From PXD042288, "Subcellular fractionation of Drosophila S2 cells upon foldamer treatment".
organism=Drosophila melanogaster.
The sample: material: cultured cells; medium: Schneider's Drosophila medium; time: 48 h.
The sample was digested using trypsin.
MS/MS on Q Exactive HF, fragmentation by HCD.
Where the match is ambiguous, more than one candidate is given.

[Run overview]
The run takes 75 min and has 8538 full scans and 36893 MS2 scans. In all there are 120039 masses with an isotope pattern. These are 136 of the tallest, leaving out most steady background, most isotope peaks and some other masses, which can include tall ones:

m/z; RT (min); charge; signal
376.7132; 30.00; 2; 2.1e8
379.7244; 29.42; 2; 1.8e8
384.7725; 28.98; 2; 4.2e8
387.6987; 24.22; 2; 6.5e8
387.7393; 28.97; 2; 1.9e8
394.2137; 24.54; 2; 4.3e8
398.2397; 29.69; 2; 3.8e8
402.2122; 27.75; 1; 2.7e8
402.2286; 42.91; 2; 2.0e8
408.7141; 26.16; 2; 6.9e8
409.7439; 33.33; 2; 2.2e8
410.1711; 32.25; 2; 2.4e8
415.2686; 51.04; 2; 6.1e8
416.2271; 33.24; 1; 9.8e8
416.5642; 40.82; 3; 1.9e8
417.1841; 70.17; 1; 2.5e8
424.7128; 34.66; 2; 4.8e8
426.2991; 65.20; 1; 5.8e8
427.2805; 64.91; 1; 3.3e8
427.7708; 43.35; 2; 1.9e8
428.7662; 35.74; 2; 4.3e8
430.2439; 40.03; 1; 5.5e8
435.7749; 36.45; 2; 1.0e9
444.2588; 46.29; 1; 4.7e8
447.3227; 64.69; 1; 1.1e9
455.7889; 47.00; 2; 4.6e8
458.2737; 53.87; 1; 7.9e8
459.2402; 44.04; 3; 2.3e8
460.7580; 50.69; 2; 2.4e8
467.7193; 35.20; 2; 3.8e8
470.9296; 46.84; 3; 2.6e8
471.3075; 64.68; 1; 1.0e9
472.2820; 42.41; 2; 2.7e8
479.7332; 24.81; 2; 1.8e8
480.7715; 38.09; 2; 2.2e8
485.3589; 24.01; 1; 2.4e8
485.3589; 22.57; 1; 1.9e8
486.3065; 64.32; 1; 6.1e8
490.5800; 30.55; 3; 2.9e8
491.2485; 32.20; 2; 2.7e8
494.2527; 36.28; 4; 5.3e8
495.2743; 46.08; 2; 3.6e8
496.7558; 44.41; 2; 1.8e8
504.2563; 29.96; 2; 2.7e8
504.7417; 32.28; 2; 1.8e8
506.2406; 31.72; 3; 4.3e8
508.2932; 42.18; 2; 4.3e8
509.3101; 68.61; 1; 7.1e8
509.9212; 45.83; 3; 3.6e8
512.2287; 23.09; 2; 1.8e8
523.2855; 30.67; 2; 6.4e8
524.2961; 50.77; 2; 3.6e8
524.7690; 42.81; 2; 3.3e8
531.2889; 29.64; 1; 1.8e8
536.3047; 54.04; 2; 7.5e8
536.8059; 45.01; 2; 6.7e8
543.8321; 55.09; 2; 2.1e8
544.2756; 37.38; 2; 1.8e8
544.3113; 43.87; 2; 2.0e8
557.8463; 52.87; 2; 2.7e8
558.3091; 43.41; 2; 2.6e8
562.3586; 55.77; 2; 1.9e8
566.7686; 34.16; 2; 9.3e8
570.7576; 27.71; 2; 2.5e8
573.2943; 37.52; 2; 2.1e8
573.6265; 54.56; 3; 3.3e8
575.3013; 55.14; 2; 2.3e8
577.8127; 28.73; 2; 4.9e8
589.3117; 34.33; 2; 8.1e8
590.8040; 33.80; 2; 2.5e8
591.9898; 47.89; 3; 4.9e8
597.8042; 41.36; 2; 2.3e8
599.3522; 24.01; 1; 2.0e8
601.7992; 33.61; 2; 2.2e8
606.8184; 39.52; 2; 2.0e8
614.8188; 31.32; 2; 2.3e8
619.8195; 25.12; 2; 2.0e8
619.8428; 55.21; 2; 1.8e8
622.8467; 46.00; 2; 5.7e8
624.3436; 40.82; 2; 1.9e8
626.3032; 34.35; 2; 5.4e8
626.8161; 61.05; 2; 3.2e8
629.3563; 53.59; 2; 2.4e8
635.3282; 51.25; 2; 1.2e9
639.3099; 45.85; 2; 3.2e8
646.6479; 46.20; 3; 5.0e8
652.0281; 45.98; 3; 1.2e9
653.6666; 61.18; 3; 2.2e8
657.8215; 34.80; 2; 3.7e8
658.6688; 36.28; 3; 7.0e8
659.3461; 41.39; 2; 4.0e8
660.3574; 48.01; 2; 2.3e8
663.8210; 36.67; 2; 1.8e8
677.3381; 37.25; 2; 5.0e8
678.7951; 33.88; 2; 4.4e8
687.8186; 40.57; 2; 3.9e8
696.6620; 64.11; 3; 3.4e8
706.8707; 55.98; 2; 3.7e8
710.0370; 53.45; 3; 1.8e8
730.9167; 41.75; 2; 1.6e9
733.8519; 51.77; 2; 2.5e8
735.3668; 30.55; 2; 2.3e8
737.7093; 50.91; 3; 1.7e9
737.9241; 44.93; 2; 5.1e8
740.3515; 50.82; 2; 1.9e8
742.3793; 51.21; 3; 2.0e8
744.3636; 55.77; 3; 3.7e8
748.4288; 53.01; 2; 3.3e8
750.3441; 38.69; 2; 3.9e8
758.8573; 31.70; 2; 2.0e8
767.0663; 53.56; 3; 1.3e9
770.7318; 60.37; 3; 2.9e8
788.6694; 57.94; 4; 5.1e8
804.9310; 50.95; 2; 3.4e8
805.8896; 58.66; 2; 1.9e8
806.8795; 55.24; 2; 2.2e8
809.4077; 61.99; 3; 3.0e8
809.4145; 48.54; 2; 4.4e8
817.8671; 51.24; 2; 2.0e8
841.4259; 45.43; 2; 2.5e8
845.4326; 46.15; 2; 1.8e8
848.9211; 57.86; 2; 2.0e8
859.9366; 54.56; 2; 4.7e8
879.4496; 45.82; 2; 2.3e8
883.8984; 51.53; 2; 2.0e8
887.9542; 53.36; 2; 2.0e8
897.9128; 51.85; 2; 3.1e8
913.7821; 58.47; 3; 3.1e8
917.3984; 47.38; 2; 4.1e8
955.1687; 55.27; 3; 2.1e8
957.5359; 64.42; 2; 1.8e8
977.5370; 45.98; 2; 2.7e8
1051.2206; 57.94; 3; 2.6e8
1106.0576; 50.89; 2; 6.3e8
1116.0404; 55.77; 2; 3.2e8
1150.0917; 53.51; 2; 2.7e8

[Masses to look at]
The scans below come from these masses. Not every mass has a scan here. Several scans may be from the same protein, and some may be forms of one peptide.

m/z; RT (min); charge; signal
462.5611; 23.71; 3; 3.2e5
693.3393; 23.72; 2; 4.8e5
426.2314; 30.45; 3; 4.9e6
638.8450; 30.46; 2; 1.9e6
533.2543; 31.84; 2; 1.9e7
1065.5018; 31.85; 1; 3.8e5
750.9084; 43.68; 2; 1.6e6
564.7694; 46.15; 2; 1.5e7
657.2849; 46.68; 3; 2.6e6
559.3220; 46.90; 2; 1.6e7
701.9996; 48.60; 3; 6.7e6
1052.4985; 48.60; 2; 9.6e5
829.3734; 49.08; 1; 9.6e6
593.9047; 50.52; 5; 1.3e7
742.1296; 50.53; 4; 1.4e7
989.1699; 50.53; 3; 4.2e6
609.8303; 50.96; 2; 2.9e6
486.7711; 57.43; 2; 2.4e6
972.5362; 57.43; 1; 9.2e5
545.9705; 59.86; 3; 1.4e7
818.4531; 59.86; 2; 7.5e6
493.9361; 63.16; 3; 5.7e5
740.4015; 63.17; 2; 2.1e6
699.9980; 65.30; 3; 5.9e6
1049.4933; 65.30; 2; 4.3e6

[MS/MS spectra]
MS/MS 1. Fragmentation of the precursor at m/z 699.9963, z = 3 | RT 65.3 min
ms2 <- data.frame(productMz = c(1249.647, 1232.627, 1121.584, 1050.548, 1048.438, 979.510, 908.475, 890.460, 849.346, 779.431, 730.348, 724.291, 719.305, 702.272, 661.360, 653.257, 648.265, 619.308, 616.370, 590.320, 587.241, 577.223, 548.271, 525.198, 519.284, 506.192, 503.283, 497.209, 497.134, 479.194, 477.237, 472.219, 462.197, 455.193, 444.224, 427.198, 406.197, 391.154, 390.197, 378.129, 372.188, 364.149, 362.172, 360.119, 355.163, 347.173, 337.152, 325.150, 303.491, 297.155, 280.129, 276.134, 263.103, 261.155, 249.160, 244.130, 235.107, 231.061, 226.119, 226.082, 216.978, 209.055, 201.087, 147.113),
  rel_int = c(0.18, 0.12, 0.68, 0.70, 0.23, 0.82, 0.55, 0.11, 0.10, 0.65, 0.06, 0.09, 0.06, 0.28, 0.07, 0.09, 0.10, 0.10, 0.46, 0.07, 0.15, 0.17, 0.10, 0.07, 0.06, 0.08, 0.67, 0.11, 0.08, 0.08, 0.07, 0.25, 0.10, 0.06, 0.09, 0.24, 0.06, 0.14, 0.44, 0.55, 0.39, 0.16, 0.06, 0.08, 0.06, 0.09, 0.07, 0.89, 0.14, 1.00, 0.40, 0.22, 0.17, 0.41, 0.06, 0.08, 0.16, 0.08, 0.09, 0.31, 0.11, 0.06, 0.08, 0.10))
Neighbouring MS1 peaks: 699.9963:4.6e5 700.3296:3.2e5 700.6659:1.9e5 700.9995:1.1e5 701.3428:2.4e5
Call: [Gln->pyro-Glu]-QNVFDDFQAAAEYLIENK, secure, 99%
Source protein: Prolyl endopeptidase (Dmel\CG5355, Q9VKW5)
What each peak is:
m/z 147.113: y1
m/z 261.155: y2
m/z 390.197: y3
m/z 503.283: y4
m/z 616.370: y5
m/z 779.431: y6
m/z 908.475: y7
m/z 979.510: y8
m/z 1050.548: y9
m/z 1121.584: y10
m/z 1249.647: y11
m/z 226.082: b2
m/z 325.150: b3
m/z 472.219: b4
m/z 587.241: b5
m/z 702.272: b6
m/z 849.346: b7
m/z 1048.438: b9
m/z 244.130: y2-NH3
m/z 372.188: y3-H2O
m/z 890.460: y7-H2O
m/z 1232.627: y11-NH3
m/z 209.055: b2-NH3
m/z 455.193: b4-NH3
m/z 297.155: a3
m/z 444.224: a4
m/z 201.087: internal AE
m/z 231.061: internal DD
m/z 235.107: internal FD-CO
m/z 263.103: internal FD
m/z 276.134: internal FQ
m/z 347.173: internal FQA
m/z 362.172: internal VFD
m/z 364.149: internal AEY
m/z 378.129: internal FDD
m/z 406.197: internal EYL
m/z 462.197: internal DFQA
m/z 477.237: internal AEYL
m/z 506.192: internal DDFQ
m/z 519.284: internal EYLI
m/z 525.198: internal FDDF

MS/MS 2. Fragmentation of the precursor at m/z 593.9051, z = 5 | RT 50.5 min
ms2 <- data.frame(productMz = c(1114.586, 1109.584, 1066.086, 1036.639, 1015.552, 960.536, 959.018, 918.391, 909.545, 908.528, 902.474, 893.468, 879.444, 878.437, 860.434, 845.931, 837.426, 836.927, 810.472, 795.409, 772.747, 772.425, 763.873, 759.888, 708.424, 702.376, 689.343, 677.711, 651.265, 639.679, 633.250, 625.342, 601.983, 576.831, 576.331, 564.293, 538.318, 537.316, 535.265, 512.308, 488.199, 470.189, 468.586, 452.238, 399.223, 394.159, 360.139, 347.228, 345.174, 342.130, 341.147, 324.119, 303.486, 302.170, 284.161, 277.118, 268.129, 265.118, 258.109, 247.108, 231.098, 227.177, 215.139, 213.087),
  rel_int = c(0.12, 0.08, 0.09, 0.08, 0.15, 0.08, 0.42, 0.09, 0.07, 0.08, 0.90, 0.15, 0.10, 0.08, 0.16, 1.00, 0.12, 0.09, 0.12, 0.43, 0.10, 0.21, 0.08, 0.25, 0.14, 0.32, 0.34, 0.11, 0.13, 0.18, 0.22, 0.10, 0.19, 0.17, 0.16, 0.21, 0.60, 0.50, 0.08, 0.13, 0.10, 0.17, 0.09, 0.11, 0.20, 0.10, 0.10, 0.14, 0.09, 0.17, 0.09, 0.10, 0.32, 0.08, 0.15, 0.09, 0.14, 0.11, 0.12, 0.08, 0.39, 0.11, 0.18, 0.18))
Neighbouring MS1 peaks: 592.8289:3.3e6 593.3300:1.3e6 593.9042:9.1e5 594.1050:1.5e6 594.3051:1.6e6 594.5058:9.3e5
Call: GAETEYPSTLILTADHDDRVSPLHSLK, secure, 99%
Source protein: Prolyl endopeptidase (Dmel\CG5355, Q9VKW5)
What each peak is:
m/z 347.228: y3
m/z 1036.639: y9
m/z 576.331: y10^2+
m/z 702.376: y12^2+
m/z 468.586: y12^3+
m/z 759.888: y13^2+
m/z 795.409: y14^2+
m/z 845.931: y15^2+
m/z 564.293: y15^3+
m/z 902.474: y16^2+
m/z 601.983: y16^3+
m/z 959.018: y17^2+
m/z 639.679: y17^3+
m/z 1015.552: y18^2+
m/z 1066.086: y19^2+
m/z 1109.584: y20^2+
m/z 772.425: y21^3+
m/z 258.109: b3
m/z 488.199: b5
m/z 651.265: b6
m/z 836.927: y15-H2O^2+
m/z 837.426: y15-NH3^2+
m/z 893.468: y16-H2O^2+
m/z 341.147: b4-H2O
m/z 470.189: b5-H2O
m/z 633.250: b6-H2O
m/z 918.391: b9-H2O
m/z 213.087: internal ET-H2O
m/z 215.139: internal TL
m/z 227.177: internal LI
m/z 231.098: internal ET
m/z 284.161: internal VSP
m/z 302.170: internal STL
m/z 342.130: internal ETE-H2O
m/z 360.139: internal ETE
m/z 394.159: internal TEY
m/z 399.223: internal PSTL
m/z 512.308: internal PSTLI
m/z 576.831: y10^2+ M+1

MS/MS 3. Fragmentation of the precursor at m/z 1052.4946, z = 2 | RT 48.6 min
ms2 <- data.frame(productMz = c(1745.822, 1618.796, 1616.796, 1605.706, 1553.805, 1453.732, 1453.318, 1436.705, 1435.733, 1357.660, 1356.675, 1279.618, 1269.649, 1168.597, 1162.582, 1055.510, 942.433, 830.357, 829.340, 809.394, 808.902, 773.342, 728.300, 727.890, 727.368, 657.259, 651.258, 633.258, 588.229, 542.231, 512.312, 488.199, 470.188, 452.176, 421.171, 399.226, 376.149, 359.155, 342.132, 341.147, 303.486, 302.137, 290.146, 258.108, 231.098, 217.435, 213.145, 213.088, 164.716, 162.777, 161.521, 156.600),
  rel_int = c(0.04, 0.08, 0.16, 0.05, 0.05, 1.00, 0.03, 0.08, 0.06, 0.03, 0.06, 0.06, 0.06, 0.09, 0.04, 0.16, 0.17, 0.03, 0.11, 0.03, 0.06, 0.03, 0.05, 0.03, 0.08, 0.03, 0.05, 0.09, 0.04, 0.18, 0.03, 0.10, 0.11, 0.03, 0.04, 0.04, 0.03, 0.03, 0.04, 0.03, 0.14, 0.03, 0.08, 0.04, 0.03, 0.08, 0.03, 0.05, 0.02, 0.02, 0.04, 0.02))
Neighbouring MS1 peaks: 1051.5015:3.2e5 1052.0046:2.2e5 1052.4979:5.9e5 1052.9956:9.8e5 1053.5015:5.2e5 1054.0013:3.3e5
Relative to scan 2, the neutral mass is about 861.51 Da lighter. Shared peaks include scan 2's b3, b5 and b6.
Call: GAETEYPSTLILTADHDDR, secure, 99%
Source protein: Prolyl endopeptidase (Dmel\CG5355, Q9VKW5)
What each peak is:
m/z 290.146: y2
m/z 542.231: y4
m/z 657.259: y5
m/z 728.300: y6
m/z 829.340: y7
m/z 942.433: y8
m/z 1055.510: y9
m/z 1168.597: y10
m/z 1269.649: y11
m/z 1356.675: y12
m/z 1453.732: y13
m/z 727.368: y13^2+
m/z 1616.796: y14
m/z 808.902: y14^2+
m/z 1745.822: y15
m/z 258.108: b3
m/z 359.155: b4
m/z 488.199: b5
m/z 651.258: b6
m/z 1435.733: y13-H2O
m/z 1436.705: y13-NH3
m/z 341.147: b4-H2O
m/z 470.188: b5-H2O
m/z 633.258: b6-H2O
m/z 213.088: internal ET-H2O
m/z 231.098: internal ET
m/z 302.137: internal AET
m/z 399.226: internal PSTL
m/z 512.312: internal PSTLI

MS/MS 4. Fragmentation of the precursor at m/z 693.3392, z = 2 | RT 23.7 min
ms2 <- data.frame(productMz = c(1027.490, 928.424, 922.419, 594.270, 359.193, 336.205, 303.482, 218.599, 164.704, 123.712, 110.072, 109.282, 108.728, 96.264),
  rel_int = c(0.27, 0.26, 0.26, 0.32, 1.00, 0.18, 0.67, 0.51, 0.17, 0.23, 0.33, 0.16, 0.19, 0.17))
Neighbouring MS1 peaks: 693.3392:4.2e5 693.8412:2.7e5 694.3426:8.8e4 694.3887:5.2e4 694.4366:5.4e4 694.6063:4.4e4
Call: VVHQTM[Oxidation]SEVPDK, probable, 90%
Source protein: Sorbitol dehydrogenase (Sord2, O96299)
What each peak is:
m/z 359.193: y3
m/z 922.419: y8
m/z 594.270: y10^2+
m/z 336.205: b3
m/z 928.424: b8
m/z 1027.490: b9
m/z 110.072: H immonium

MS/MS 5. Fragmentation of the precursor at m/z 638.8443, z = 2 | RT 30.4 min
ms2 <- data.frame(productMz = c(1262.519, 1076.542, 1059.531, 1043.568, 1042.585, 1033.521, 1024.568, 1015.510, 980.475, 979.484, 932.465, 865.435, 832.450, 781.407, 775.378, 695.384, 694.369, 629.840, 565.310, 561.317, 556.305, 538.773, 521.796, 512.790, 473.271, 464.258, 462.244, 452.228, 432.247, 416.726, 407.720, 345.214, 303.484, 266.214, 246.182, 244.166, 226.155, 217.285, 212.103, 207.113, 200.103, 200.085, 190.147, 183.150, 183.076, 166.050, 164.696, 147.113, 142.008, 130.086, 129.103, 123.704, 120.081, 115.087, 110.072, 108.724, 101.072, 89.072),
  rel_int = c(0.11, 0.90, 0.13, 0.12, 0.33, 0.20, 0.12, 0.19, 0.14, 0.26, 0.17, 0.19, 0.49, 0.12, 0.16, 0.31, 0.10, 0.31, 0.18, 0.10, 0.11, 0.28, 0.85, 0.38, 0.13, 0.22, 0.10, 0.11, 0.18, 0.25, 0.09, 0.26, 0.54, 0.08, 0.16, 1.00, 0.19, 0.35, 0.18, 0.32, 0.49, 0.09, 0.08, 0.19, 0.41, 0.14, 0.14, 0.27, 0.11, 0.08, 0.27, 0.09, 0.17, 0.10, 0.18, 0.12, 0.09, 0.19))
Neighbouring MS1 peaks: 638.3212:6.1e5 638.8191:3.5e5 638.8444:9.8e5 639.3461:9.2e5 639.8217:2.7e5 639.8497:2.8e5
Call: FSPLHNVHTPK, secure, 99%
Source protein: Prolyl endopeptidase (Dmel\CG5355, Q9VKW5)
What each peak is:
m/z 147.113: y1
m/z 244.166: y2
m/z 345.214: y3
m/z 695.384: y6
m/z 832.450: y7
m/z 416.726: y7^2+
m/z 473.271: y8^2+
m/z 1042.585: y9
m/z 521.796: y9^2+
m/z 565.310: y10^2+
m/z 932.465: b8
m/z 1033.521: b9
m/z 129.103: y1-H2O
m/z 130.086: y1-NH3
m/z 226.155: y2-H2O
m/z 464.258: y4-H2O
m/z 407.720: y7-H2O^2+
m/z 1024.568: y9-H2O
m/z 512.790: y9-H2O^2+
m/z 556.305: y10-H2O^2+
m/z 1015.510: b9-H2O
m/z 207.113: a2
m/z 629.840: parent-H2O^2+
m/z 452.228: internal NVHT
m/z 462.244: internal PLHN
m/z 561.317: internal PLHNV
m/z 110.072: H immonium
m/z 120.081: F immonium

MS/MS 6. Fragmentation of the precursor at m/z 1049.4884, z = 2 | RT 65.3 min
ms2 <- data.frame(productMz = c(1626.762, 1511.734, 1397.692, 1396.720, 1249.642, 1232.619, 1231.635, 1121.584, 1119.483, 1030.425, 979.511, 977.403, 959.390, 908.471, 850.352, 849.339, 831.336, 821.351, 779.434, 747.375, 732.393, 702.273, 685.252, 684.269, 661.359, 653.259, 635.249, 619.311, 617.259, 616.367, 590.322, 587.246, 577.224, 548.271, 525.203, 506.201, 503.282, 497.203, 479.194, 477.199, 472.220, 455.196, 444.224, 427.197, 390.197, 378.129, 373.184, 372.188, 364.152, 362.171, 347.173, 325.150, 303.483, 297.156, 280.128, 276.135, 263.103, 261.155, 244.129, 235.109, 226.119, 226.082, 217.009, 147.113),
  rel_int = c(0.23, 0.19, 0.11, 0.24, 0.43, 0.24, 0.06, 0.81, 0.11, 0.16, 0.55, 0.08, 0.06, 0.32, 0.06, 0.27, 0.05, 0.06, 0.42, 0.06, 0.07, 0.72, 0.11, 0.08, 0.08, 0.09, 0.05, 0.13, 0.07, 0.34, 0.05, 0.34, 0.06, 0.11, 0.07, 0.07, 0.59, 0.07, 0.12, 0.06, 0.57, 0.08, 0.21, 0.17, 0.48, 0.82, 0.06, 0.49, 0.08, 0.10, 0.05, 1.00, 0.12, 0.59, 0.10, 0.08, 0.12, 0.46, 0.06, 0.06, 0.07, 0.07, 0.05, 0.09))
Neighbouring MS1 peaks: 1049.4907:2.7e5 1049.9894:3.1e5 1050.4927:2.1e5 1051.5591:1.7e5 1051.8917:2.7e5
Same neutral mass as scan 1, at another charge and at about the same time. Shared peaks include scan 1's y3, y4, y5, y6, y7, y8, y10 and y11.
Call: [Gln->pyro-Glu]-QNVFDDFQAAAEYLIENK, secure, 99%
Source protein: Prolyl endopeptidase (Dmel\CG5355, Q9VKW5)
What each peak is:
m/z 147.113: y1
m/z 261.155: y2
m/z 390.197: y3
m/z 503.282: y4
m/z 616.367: y5
m/z 779.434: y6
m/z 908.471: y7
m/z 979.511: y8
m/z 1121.584: y10
m/z 1249.642: y11
m/z 1396.720: y12
m/z 1511.734: y13
m/z 1626.762: y14
m/z 226.082: b2
m/z 325.150: b3
m/z 472.220: b4
m/z 587.246: b5
m/z 702.273: b6
m/z 849.339: b7
m/z 977.403: b8
m/z 1119.483: b10
m/z 244.129: y2-NH3
m/z 372.188: y3-H2O
m/z 1231.635: y11-H2O
m/z 1232.619: y11-NH3
m/z 747.375: y13-H2O^2+
m/z 455.196: b4-NH3
m/z 684.269: b6-H2O
m/z 685.252: b6-NH3
m/z 831.336: b7-H2O
m/z 959.390: b8-H2O
m/z 1030.425: b9-H2O
m/z 297.156: a3
m/z 444.224: a4
m/z 821.351: a7
m/z 235.109: internal FD-CO
m/z 263.103: internal FD
m/z 276.135: internal FQ
m/z 347.173: internal FQA
m/z 362.171: internal VFD
m/z 364.152: internal AEY
m/z 378.129: internal FDD
m/z 477.199: internal VFDD

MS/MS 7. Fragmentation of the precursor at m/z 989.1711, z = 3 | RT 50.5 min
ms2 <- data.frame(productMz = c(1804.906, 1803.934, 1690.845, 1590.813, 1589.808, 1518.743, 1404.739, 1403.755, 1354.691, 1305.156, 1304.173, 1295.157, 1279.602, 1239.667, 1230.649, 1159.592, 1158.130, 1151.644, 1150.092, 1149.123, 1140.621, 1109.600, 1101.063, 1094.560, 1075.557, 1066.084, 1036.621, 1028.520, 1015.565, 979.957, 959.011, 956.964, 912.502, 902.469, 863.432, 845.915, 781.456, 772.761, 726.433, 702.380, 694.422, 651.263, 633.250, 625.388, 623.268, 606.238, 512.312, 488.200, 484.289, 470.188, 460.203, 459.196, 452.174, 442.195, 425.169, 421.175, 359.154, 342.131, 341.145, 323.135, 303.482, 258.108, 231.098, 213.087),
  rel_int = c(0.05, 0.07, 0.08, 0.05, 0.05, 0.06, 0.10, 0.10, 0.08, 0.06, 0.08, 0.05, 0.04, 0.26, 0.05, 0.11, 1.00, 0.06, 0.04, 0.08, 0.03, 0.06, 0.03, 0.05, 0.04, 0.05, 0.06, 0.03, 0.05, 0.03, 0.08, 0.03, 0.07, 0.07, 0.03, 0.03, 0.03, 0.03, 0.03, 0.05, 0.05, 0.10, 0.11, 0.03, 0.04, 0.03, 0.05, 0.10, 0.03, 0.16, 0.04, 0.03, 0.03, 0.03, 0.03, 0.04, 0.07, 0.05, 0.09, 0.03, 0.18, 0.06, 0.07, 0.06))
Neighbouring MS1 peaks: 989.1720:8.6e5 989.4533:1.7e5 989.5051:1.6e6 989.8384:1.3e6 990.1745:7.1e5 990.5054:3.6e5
Same neutral mass as scan 2, in a different charge state and at about the same time. The peaks in common include scan 2's y9, y12^2+, y15^2+, y16^2+, y17^2+, y18^2+, y19^2+ and y20^2+.
Call: GAETEYPSTLILTADHDDRVSPLHSLK, secure, 99%
Source protein: Prolyl endopeptidase (Dmel\CG5355, Q9VKW5)
What each peak is:
m/z 484.289: y4
m/z 694.422: y6
m/z 781.456: y7
m/z 1036.621: y9
m/z 1151.644: y10
m/z 1403.755: y12
m/z 702.380: y12^2+
m/z 1518.743: y13
m/z 1589.808: y14
m/z 1690.845: y15
m/z 845.915: y15^2+
m/z 1803.934: y16
m/z 902.469: y16^2+
m/z 959.011: y17^2+
m/z 1015.565: y18^2+
m/z 1066.084: y19^2+
m/z 1109.600: y20^2+
m/z 1158.130: y21^2+
m/z 1239.667: y22^2+
m/z 1304.173: y23^2+
m/z 1354.691: y24^2+
m/z 258.108: b3
m/z 359.154: b4
m/z 488.200: b5
m/z 651.263: b6
m/z 1101.063: y20-NH3^2+
m/z 1149.123: y21-H2O^2+
m/z 1230.649: y22-H2O^2+
m/z 1295.157: y23-H2O^2+
m/z 341.145: b4-H2O
m/z 470.188: b5-H2O
m/z 633.250: b6-H2O
m/z 460.203: a5
m/z 623.268: a6
m/z 213.087: internal ET-H2O
m/z 231.098: internal ET
m/z 625.388: internal PSTLIL
m/z 1590.813: y14 M+1

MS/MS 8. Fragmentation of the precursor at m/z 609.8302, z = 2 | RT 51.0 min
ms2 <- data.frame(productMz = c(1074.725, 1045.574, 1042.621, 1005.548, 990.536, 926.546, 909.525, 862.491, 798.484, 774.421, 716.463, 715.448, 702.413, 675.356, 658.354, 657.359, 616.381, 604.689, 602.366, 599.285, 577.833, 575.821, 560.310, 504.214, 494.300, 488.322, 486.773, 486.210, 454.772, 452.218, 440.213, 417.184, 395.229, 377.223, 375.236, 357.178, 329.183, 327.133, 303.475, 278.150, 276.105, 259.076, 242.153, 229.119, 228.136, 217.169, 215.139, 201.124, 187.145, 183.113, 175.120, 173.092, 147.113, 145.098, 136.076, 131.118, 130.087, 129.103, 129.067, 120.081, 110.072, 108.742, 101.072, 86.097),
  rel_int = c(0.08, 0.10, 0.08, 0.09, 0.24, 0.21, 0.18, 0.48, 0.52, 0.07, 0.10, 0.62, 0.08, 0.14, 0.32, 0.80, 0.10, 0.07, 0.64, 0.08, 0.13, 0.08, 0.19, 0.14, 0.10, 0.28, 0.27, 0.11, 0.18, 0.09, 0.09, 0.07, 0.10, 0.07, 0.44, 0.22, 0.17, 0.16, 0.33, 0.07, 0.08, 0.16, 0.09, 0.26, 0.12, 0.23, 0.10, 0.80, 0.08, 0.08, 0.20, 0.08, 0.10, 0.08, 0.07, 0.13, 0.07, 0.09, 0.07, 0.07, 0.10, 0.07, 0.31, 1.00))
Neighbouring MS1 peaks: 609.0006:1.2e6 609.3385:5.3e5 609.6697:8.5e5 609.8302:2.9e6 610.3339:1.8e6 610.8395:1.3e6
Call: DLQM[Oxidation]INISLR, secure, 99%
Source protein: Prohibitin (Phb2, A8DYI6)
What each peak is:
m/z 175.120: y1
m/z 375.236: y3
m/z 488.322: y4
m/z 602.366: y5
m/z 715.448: y6
m/z 862.491: y7
m/z 990.536: y8
m/z 229.119: b2
m/z 357.178: b3
m/z 504.214: b4
m/z 798.484: y7-CH4SO
m/z 926.546: y8-CH4SO
m/z 486.773: y8-H2O^2+
m/z 440.213: b4-CH4SO
m/z 599.285: b5-H2O
m/z 201.124: a2
m/z 329.183: a3
m/z 577.833: parent-CH4SO^2+
m/z 228.136: internal IN
m/z 86.097: L/I immonium
m/z 101.072: Q immonium

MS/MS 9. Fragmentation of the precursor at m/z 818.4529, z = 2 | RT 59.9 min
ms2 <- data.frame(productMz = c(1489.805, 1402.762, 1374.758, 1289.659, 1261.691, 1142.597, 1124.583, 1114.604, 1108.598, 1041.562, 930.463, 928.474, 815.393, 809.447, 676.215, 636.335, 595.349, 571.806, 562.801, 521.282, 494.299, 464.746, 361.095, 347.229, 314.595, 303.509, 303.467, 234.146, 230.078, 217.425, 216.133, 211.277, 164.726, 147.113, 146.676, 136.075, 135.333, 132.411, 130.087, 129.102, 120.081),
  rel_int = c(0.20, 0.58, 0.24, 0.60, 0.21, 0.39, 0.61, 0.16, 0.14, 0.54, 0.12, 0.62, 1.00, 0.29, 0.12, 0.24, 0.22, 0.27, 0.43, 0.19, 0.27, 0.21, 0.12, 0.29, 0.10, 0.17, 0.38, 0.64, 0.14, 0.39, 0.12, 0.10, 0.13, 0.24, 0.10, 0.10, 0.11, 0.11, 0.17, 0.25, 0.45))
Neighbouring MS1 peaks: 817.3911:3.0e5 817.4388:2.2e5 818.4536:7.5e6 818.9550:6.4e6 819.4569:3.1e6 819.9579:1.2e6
Call: RIEEATDILTFLSK, secure, 99%
Source protein: Prolyl endopeptidase (Dmel\CG5355, Q9VKW5)
What each peak is:
m/z 147.113: y1
m/z 234.146: y2
m/z 347.229: y3
m/z 494.299: y4
m/z 595.349: y5
m/z 815.393: b7
m/z 928.474: b8
m/z 464.746: b8^2+
m/z 1041.562: b9
m/z 521.282: b9^2+
m/z 1142.597: b10
m/z 571.806: b10^2+
m/z 1289.659: b11
m/z 1402.762: b12
m/z 1489.805: b13
m/z 129.102: y1-H2O
m/z 130.087: y1-NH3
m/z 216.133: y2-H2O
m/z 1124.583: b10-H2O
m/z 562.801: b10-H2O^2+
m/z 636.335: b11-H2O^2+
m/z 1261.691: a11
m/z 809.447: parent-H2O^2+
m/z 120.081: F immonium

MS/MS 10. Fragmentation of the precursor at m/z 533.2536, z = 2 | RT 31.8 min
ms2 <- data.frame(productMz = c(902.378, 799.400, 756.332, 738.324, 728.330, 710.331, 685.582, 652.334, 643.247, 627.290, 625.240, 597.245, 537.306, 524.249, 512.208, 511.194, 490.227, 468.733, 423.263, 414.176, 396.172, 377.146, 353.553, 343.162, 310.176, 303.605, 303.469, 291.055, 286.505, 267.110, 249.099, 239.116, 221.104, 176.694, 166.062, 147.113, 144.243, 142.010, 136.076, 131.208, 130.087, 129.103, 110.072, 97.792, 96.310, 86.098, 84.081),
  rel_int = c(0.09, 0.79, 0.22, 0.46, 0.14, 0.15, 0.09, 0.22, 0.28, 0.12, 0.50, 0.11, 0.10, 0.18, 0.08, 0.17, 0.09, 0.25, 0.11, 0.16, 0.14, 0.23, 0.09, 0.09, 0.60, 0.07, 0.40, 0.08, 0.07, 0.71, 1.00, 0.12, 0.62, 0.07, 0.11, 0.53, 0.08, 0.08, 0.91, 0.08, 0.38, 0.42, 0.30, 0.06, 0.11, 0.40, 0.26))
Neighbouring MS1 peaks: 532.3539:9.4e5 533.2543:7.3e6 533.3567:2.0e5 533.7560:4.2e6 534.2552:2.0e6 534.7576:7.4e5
Call: EHFDNLYK, secure, 99%
Source protein: Prolyl endopeptidase (Dmel\CG5355, Q9VKW5)
What each peak is:
m/z 147.113: y1
m/z 310.176: y2
m/z 423.263: y3
m/z 537.306: y4
m/z 652.334: y5
m/z 799.400: y6
m/z 468.733: y7^2+
m/z 267.110: b2
m/z 414.176: b3
m/z 643.247: b5
m/z 756.332: b6
m/z 129.103: y1-H2O
m/z 130.087: y1-NH3
m/z 249.099: b2-H2O
m/z 396.172: b3-H2O
m/z 511.194: b4-H2O
m/z 625.240: b5-H2O
m/z 738.324: b6-H2O
m/z 902.378: b7-NH3
m/z 239.116: a2
m/z 524.249: parent-H2O^2+
m/z 343.162: internal DNL
m/z 377.146: internal FDN
m/z 490.227: internal FDNL
m/z 84.081: K-NH3 immonium
m/z 86.098: L/I immonium
m/z 110.072: H immonium
m/z 136.076: Y immonium

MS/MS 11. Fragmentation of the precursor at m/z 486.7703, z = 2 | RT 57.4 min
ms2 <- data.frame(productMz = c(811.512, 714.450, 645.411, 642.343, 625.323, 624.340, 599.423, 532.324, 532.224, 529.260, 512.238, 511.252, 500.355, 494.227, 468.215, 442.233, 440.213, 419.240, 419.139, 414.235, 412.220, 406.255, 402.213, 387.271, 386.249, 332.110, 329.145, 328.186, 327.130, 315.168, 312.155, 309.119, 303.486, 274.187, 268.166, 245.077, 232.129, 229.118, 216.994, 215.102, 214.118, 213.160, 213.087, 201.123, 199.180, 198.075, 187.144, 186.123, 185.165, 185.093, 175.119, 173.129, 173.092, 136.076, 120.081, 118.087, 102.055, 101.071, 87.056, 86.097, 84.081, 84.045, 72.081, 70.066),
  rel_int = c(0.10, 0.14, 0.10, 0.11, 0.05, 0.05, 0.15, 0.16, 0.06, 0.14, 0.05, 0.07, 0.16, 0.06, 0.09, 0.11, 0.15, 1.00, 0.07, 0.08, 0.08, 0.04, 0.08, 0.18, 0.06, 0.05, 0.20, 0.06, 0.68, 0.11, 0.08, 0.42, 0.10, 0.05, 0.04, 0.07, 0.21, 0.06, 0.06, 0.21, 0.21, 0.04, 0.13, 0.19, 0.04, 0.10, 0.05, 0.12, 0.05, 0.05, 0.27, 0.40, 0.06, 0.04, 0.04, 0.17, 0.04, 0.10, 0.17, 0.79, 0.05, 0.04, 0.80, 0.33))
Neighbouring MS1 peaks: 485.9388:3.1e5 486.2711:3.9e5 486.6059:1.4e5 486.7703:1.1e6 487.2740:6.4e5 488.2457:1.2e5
Call: SLNVDIVNV, secure, 99%
Source protein: Prolyl endopeptidase (Dmel\CG5355, Q9VKW5)
What each peak is:
m/z 118.087: y1
m/z 232.129: y2
m/z 201.123: b2
m/z 315.168: b3
m/z 414.235: b4
m/z 529.260: b5
m/z 642.343: b6
m/z 214.118: y2-H2O
m/z 215.102: y2-NH3
m/z 511.252: b5-H2O
m/z 512.238: b5-NH3
m/z 624.340: b6-H2O
m/z 625.323: b6-NH3
m/z 173.129: a2
m/z 328.186: internal VDI
m/z 329.145: internal NVD
m/z 442.233: internal LNVD
m/z 72.081: V immonium
m/z 86.097: L/I immonium
m/z 87.056: N immonium

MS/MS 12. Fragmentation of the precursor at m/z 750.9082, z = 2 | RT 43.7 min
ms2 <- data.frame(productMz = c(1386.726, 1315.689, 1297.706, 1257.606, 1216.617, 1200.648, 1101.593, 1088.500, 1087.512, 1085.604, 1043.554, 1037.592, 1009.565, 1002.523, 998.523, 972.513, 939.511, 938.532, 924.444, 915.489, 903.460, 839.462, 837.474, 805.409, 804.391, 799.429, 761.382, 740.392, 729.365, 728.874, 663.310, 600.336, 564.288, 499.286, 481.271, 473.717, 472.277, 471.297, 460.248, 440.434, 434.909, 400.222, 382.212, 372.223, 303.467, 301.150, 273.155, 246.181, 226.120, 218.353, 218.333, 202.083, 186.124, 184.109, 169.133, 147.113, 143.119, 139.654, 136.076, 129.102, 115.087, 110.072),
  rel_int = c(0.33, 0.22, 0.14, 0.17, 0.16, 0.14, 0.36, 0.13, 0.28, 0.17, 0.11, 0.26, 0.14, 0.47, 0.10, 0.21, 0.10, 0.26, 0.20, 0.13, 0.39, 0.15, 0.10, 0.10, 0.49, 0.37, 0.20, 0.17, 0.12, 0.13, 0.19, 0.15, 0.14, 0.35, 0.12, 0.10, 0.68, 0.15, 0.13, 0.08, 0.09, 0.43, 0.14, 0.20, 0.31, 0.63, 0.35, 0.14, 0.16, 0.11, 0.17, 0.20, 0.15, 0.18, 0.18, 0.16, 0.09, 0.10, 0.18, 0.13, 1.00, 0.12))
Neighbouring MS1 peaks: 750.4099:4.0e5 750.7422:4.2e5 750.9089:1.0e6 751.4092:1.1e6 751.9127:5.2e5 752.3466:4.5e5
Call: SGGVVVVVGM[Oxidation]GAPEVK, secure, 99%
Source protein: Sorbitol dehydrogenase (Sord2, O96299)
What each peak is:
m/z 147.113: y1
m/z 246.181: y2
m/z 472.277: y4
m/z 600.336: y6
m/z 804.391: y8
m/z 903.460: y9
m/z 1002.523: y10
m/z 1101.593: y11
m/z 202.083: b3
m/z 301.150: b4
m/z 400.222: b5
m/z 499.286: b6
m/z 129.102: y1-H2O
m/z 729.365: y7-H2O
m/z 740.392: y8-CH4SO
m/z 839.462: y9-CH4SO
m/z 938.532: y10-CH4SO
m/z 1037.592: y11-CH4SO
m/z 382.212: b5-H2O
m/z 481.271: b6-H2O
m/z 273.155: a4
m/z 372.223: a5
m/z 226.120: internal GAP

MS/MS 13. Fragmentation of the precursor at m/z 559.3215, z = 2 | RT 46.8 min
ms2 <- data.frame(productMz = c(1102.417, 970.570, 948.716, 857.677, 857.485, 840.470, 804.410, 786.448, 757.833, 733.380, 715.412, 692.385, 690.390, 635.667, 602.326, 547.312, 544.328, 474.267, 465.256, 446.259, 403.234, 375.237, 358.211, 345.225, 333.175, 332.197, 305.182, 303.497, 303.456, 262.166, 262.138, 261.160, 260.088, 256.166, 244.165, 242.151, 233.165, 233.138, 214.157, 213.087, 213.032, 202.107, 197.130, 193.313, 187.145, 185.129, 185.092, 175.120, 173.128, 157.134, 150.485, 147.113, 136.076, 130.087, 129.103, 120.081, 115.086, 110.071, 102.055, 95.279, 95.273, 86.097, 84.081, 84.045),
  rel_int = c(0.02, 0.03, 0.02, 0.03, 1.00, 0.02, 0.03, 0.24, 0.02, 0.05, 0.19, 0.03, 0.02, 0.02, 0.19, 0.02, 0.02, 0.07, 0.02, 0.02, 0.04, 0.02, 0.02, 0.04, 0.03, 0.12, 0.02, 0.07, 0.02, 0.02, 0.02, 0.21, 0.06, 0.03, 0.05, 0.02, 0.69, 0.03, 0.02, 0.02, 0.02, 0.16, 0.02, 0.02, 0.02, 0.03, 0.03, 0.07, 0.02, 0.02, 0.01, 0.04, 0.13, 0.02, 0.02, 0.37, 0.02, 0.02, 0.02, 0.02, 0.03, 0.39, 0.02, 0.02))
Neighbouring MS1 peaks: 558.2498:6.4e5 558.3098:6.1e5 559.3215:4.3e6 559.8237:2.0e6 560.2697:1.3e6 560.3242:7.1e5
Call: FIAALQEAVR, secure, 99%
Source protein: Prolyl endopeptidase (Dmel\CG5355, Q9VKW5)
What each peak is:
m/z 175.120: y1
m/z 345.225: y3
m/z 474.267: y4
m/z 602.326: y5
m/z 715.412: y6
m/z 358.211: y6^2+
m/z 786.448: y7
m/z 857.485: y8
m/z 970.570: y9
m/z 261.160: b2
m/z 332.197: b3
m/z 403.234: b4
m/z 233.165: a2
m/z 375.237: a4
m/z 157.134: internal IA-CO
m/z 185.129: internal IA
m/z 214.157: internal LQ-CO
m/z 242.151: internal LQ
m/z 256.166: internal IAA
m/z 84.045: E-H2O immonium
m/z 86.097: L/I immonium
m/z 102.055: E immonium
m/z 120.081: F immonium

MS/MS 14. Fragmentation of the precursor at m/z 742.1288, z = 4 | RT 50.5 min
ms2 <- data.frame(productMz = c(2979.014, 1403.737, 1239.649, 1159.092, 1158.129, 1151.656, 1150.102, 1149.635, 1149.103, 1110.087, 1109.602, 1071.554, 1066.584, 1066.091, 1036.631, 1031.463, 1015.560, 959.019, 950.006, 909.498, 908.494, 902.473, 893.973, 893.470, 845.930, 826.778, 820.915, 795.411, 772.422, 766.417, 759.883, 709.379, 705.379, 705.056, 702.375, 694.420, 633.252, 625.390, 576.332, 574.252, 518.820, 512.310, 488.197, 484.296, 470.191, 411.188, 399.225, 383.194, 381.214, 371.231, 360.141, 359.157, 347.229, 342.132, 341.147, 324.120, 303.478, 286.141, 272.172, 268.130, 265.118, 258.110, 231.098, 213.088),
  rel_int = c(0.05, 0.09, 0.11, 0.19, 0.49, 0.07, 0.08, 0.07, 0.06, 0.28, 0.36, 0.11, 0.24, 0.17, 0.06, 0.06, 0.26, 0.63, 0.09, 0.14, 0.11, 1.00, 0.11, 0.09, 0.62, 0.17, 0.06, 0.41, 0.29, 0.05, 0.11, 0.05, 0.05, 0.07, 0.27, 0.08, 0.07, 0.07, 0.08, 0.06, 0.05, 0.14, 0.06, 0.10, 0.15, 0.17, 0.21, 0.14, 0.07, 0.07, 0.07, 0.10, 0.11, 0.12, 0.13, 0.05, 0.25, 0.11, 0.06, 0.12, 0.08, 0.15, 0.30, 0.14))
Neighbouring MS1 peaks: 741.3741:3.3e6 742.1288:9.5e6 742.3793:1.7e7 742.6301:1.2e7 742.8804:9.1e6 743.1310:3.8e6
The same neutral mass as scan 2, at another charge and at about the same time. The peaks in common include scan 2's y14^2+, y15^2+, y16^2+, y17^2+, y18^2+, y19^2+, y20^2+ and y21^3+.
Call: GAETEYPSTLILTADHDDRVSPLHSLK, secure, 99%
Source protein: Prolyl endopeptidase (Dmel\CG5355, Q9VKW5)
What each peak is:
m/z 347.229: y3
m/z 484.296: y4
m/z 694.420: y6
m/z 1036.631: y9
m/z 518.820: y9^2+
m/z 1151.656: y10
m/z 576.332: y10^2+
m/z 1403.737: y12
m/z 702.375: y12^2+
m/z 759.883: y13^2+
m/z 795.411: y14^2+
m/z 845.930: y15^2+
m/z 902.473: y16^2+
m/z 959.019: y17^2+
m/z 1015.560: y18^2+
m/z 1066.091: y19^2+
m/z 1109.602: y20^2+
m/z 1158.129: y21^2+
m/z 772.422: y21^3+
m/z 1239.649: y22^2+
m/z 826.778: y22^3+
m/z 258.110: b3
m/z 359.157: b4
m/z 488.197: b5
m/z 893.470: y16-H2O^2+
m/z 893.973: y16-NH3^2+
m/z 950.006: y17-H2O^2+
m/z 1149.103: y21-H2O^2+
m/z 341.147: b4-H2O
m/z 470.191: b5-H2O
m/z 633.252: b6-H2O
m/z 1031.463: b10-H2O
m/z 213.088: internal ET-H2O
m/z 231.098: internal ET
m/z 268.130: internal PST-H2O
m/z 286.141: internal PST
m/z 342.132: internal ETE-H2O
m/z 360.141: internal ETE
m/z 399.225: internal PSTL
m/z 512.310: internal PSTLI
m/z 1066.584: y19^2+ M+1

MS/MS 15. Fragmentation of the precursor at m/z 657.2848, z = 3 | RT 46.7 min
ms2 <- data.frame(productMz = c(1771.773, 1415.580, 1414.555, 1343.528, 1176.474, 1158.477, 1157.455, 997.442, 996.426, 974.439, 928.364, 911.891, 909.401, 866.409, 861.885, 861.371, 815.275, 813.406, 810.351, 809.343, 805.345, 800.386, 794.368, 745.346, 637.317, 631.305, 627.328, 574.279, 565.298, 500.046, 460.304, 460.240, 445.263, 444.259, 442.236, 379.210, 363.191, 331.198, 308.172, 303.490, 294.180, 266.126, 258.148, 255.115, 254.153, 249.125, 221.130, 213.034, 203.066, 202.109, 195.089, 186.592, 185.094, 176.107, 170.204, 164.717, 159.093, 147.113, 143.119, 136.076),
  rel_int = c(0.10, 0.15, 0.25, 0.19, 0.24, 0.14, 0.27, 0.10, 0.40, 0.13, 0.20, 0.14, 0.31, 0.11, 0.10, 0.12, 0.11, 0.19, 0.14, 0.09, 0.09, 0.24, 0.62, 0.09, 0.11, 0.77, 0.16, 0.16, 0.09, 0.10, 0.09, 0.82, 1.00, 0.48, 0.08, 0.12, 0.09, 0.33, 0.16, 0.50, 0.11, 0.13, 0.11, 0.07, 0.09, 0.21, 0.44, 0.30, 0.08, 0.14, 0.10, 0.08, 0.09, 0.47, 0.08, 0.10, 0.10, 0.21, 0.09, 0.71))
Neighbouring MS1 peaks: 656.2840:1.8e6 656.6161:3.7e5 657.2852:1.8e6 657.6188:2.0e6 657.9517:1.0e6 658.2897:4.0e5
Call: FTIGHAWC[+58.0055]SDYGNPSEK, probable, 90%
Source protein: Prolyl endopeptidase (Dmel\CG5355, Q9VKW5)
What each peak is:
m/z 147.113: y1
m/z 363.191: y3
m/z 460.240: y4
m/z 574.279: y5
m/z 631.305: y6
m/z 794.368: y7
m/z 909.401: y8
m/z 996.426: y9
m/z 1157.455: y10
m/z 1343.528: y11
m/z 1414.555: y12
m/z 861.371: y15^2+
m/z 911.891: y16^2+
m/z 249.125: b2
m/z 627.328: b6
m/z 813.406: b7
m/z 1176.474: b10
m/z 258.148: y2-H2O
m/z 442.236: y4-H2O
m/z 1158.477: b10-H2O
m/z 221.130: a2
m/z 185.094: internal PS
m/z 195.089: internal GH
m/z 203.066: internal SD
m/z 266.126: internal GHA
m/z 308.172: internal IGH
m/z 379.210: internal IGHA
m/z 136.076: Y immonium
m/z 159.093: W immonium

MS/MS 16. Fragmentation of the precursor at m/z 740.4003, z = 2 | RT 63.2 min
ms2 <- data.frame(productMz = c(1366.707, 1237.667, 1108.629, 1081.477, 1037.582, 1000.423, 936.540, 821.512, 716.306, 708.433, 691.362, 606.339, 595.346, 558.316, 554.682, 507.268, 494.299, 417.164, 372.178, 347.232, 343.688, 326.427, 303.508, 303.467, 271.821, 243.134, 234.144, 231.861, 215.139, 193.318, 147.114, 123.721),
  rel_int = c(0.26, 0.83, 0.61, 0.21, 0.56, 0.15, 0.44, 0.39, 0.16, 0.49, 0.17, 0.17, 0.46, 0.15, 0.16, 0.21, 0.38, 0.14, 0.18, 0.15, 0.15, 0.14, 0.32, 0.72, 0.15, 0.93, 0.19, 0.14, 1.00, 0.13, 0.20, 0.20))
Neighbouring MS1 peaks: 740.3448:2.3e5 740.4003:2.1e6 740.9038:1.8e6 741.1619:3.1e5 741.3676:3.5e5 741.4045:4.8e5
Compared with scan 9, the neutral mass is about 156.11 Da lighter. The peaks in common include scan 9's y1, y2, y3, y4 and y5.
Call: IEEATDILTFLSK, secure, 99%
Source protein: Prolyl endopeptidase (Dmel\CG5355, Q9VKW5)
What each peak is:
m/z 147.114: y1
m/z 234.144: y2
m/z 347.232: y3
m/z 494.299: y4
m/z 595.346: y5
m/z 708.433: y6
m/z 821.512: y7
m/z 936.540: y8
m/z 1037.582: y9
m/z 1108.629: y10
m/z 1237.667: y11
m/z 1366.707: y12
m/z 243.134: b2
m/z 372.178: b3
m/z 215.139: a2
m/z 417.164: internal EATD

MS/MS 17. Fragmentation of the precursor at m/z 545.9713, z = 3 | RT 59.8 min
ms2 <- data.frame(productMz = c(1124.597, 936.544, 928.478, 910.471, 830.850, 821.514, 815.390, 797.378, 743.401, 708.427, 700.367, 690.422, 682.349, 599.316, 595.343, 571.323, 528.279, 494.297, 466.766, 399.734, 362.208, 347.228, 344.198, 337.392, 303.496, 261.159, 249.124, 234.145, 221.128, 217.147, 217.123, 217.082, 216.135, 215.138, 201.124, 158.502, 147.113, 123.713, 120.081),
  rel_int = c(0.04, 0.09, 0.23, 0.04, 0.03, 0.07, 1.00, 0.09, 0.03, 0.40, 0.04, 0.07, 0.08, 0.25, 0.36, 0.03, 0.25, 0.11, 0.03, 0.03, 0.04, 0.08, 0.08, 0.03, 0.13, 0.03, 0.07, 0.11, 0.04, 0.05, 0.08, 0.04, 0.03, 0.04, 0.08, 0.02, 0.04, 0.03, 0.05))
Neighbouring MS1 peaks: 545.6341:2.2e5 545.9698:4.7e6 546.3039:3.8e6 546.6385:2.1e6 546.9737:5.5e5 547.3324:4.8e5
The same neutral mass as scan 9, in a different charge state and at about the same time. The peaks in common include scan 9's b7, b8, y1, y2, y3, y4 and y5.
Call: RIEEATDILTFLSK, secure, 99%
Source protein: Prolyl endopeptidase (Dmel\CG5355, Q9VKW5)
What each peak is:
m/z 147.113: y1
m/z 234.145: y2
m/z 347.228: y3
m/z 494.297: y4
m/z 595.343: y5
m/z 708.427: y6
m/z 821.514: y7
m/z 936.544: y8
m/z 528.279: b4
m/z 599.316: b5
m/z 700.367: b6
m/z 815.390: b7
m/z 928.478: b8
m/z 216.135: y2-H2O
m/z 690.422: y6-H2O
m/z 682.349: b6-H2O
m/z 797.378: b7-H2O
m/z 910.471: b8-H2O
m/z 1124.597: b10-H2O
m/z 571.323: a5
m/z 201.124: internal LS
m/z 215.138: internal LT
m/z 217.082: internal TD
m/z 221.128: internal TF-CO
m/z 249.124: internal TF
m/z 261.159: internal FL
m/z 344.198: internal LTF-H2O
m/z 362.208: internal LTF
m/z 120.081: F immonium

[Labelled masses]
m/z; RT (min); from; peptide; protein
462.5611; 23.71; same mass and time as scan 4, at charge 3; VVHQTM[Oxidation]SEVPDK; Sord2
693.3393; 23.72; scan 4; VVHQTM[Oxidation]SEVPDK; Sord2
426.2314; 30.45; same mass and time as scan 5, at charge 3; FSPLHNVHTPK; Prolyl endopeptidase (Q9VKW5)
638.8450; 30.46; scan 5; FSPLHNVHTPK; Prolyl endopeptidase (Q9VKW5)
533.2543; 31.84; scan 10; EHFDNLYK; Prolyl endopeptidase (Q9VKW5)
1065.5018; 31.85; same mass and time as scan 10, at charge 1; EHFDNLYK; Prolyl endopeptidase (Q9VKW5)
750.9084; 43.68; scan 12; SGGVVVVVGM[Oxidation]GAPEVK; Sord2
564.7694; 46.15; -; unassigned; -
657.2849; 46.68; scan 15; FTIGHAWC[+58.0055]SDYGNPSEK; Prolyl endopeptidase (Q9VKW5)
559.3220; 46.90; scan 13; FIAALQEAVR; Prolyl endopeptidase (Q9VKW5)
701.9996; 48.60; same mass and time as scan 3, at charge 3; GAETEYPSTLILTADHDDR; Prolyl endopeptidase (Q9VKW5)
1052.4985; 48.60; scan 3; GAETEYPSTLILTADHDDR; Prolyl endopeptidase (Q9VKW5)
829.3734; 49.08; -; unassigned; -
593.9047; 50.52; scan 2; GAETEYPSTLILTADHDDRVSPLHSLK; Prolyl endopeptidase (Q9VKW5)
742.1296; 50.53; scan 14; GAETEYPSTLILTADHDDRVSPLHSLK; Prolyl endopeptidase (Q9VKW5)
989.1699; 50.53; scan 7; GAETEYPSTLILTADHDDRVSPLHSLK; Prolyl endopeptidase (Q9VKW5)
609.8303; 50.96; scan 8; DLQM[Oxidation]INISLR; Phb2
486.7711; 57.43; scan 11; SLNVDIVNV; Prolyl endopeptidase (Q9VKW5)
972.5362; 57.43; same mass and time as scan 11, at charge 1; SLNVDIVNV; Prolyl endopeptidase (Q9VKW5)
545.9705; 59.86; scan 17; RIEEATDILTFLSK; Prolyl endopeptidase (Q9VKW5)
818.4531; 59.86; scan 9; RIEEATDILTFLSK; Prolyl endopeptidase (Q9VKW5)
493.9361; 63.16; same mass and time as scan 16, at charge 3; IEEATDILTFLSK; Prolyl endopeptidase (Q9VKW5)
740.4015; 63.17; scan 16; IEEATDILTFLSK; Prolyl endopeptidase (Q9VKW5)
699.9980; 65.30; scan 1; [Gln->pyro-Glu]-QNVFDDFQAAAEYLIENK; Prolyl endopeptidase (Q9VKW5)
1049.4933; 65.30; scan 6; [Gln->pyro-Glu]-QNVFDDFQAAAEYLIENK; Prolyl endopeptidase (Q9VKW5)

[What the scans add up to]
- Scans 1, 2, 3, 5, 6, 7, 9, 10, 11, 13, 14, 15, 16 and 17: 10 peptides of Prolyl endopeptidase (Dmel\CG5355, Q9VKW5). These scans cover residues 569-586, 634-706 and 734-756 of its 756 residues.
- Scans 4 and 12: 2 peptides of Sorbitol dehydrogenase (Sord2, O96299). These scans cover residues 232-243 and 263-278 of its 360 residues.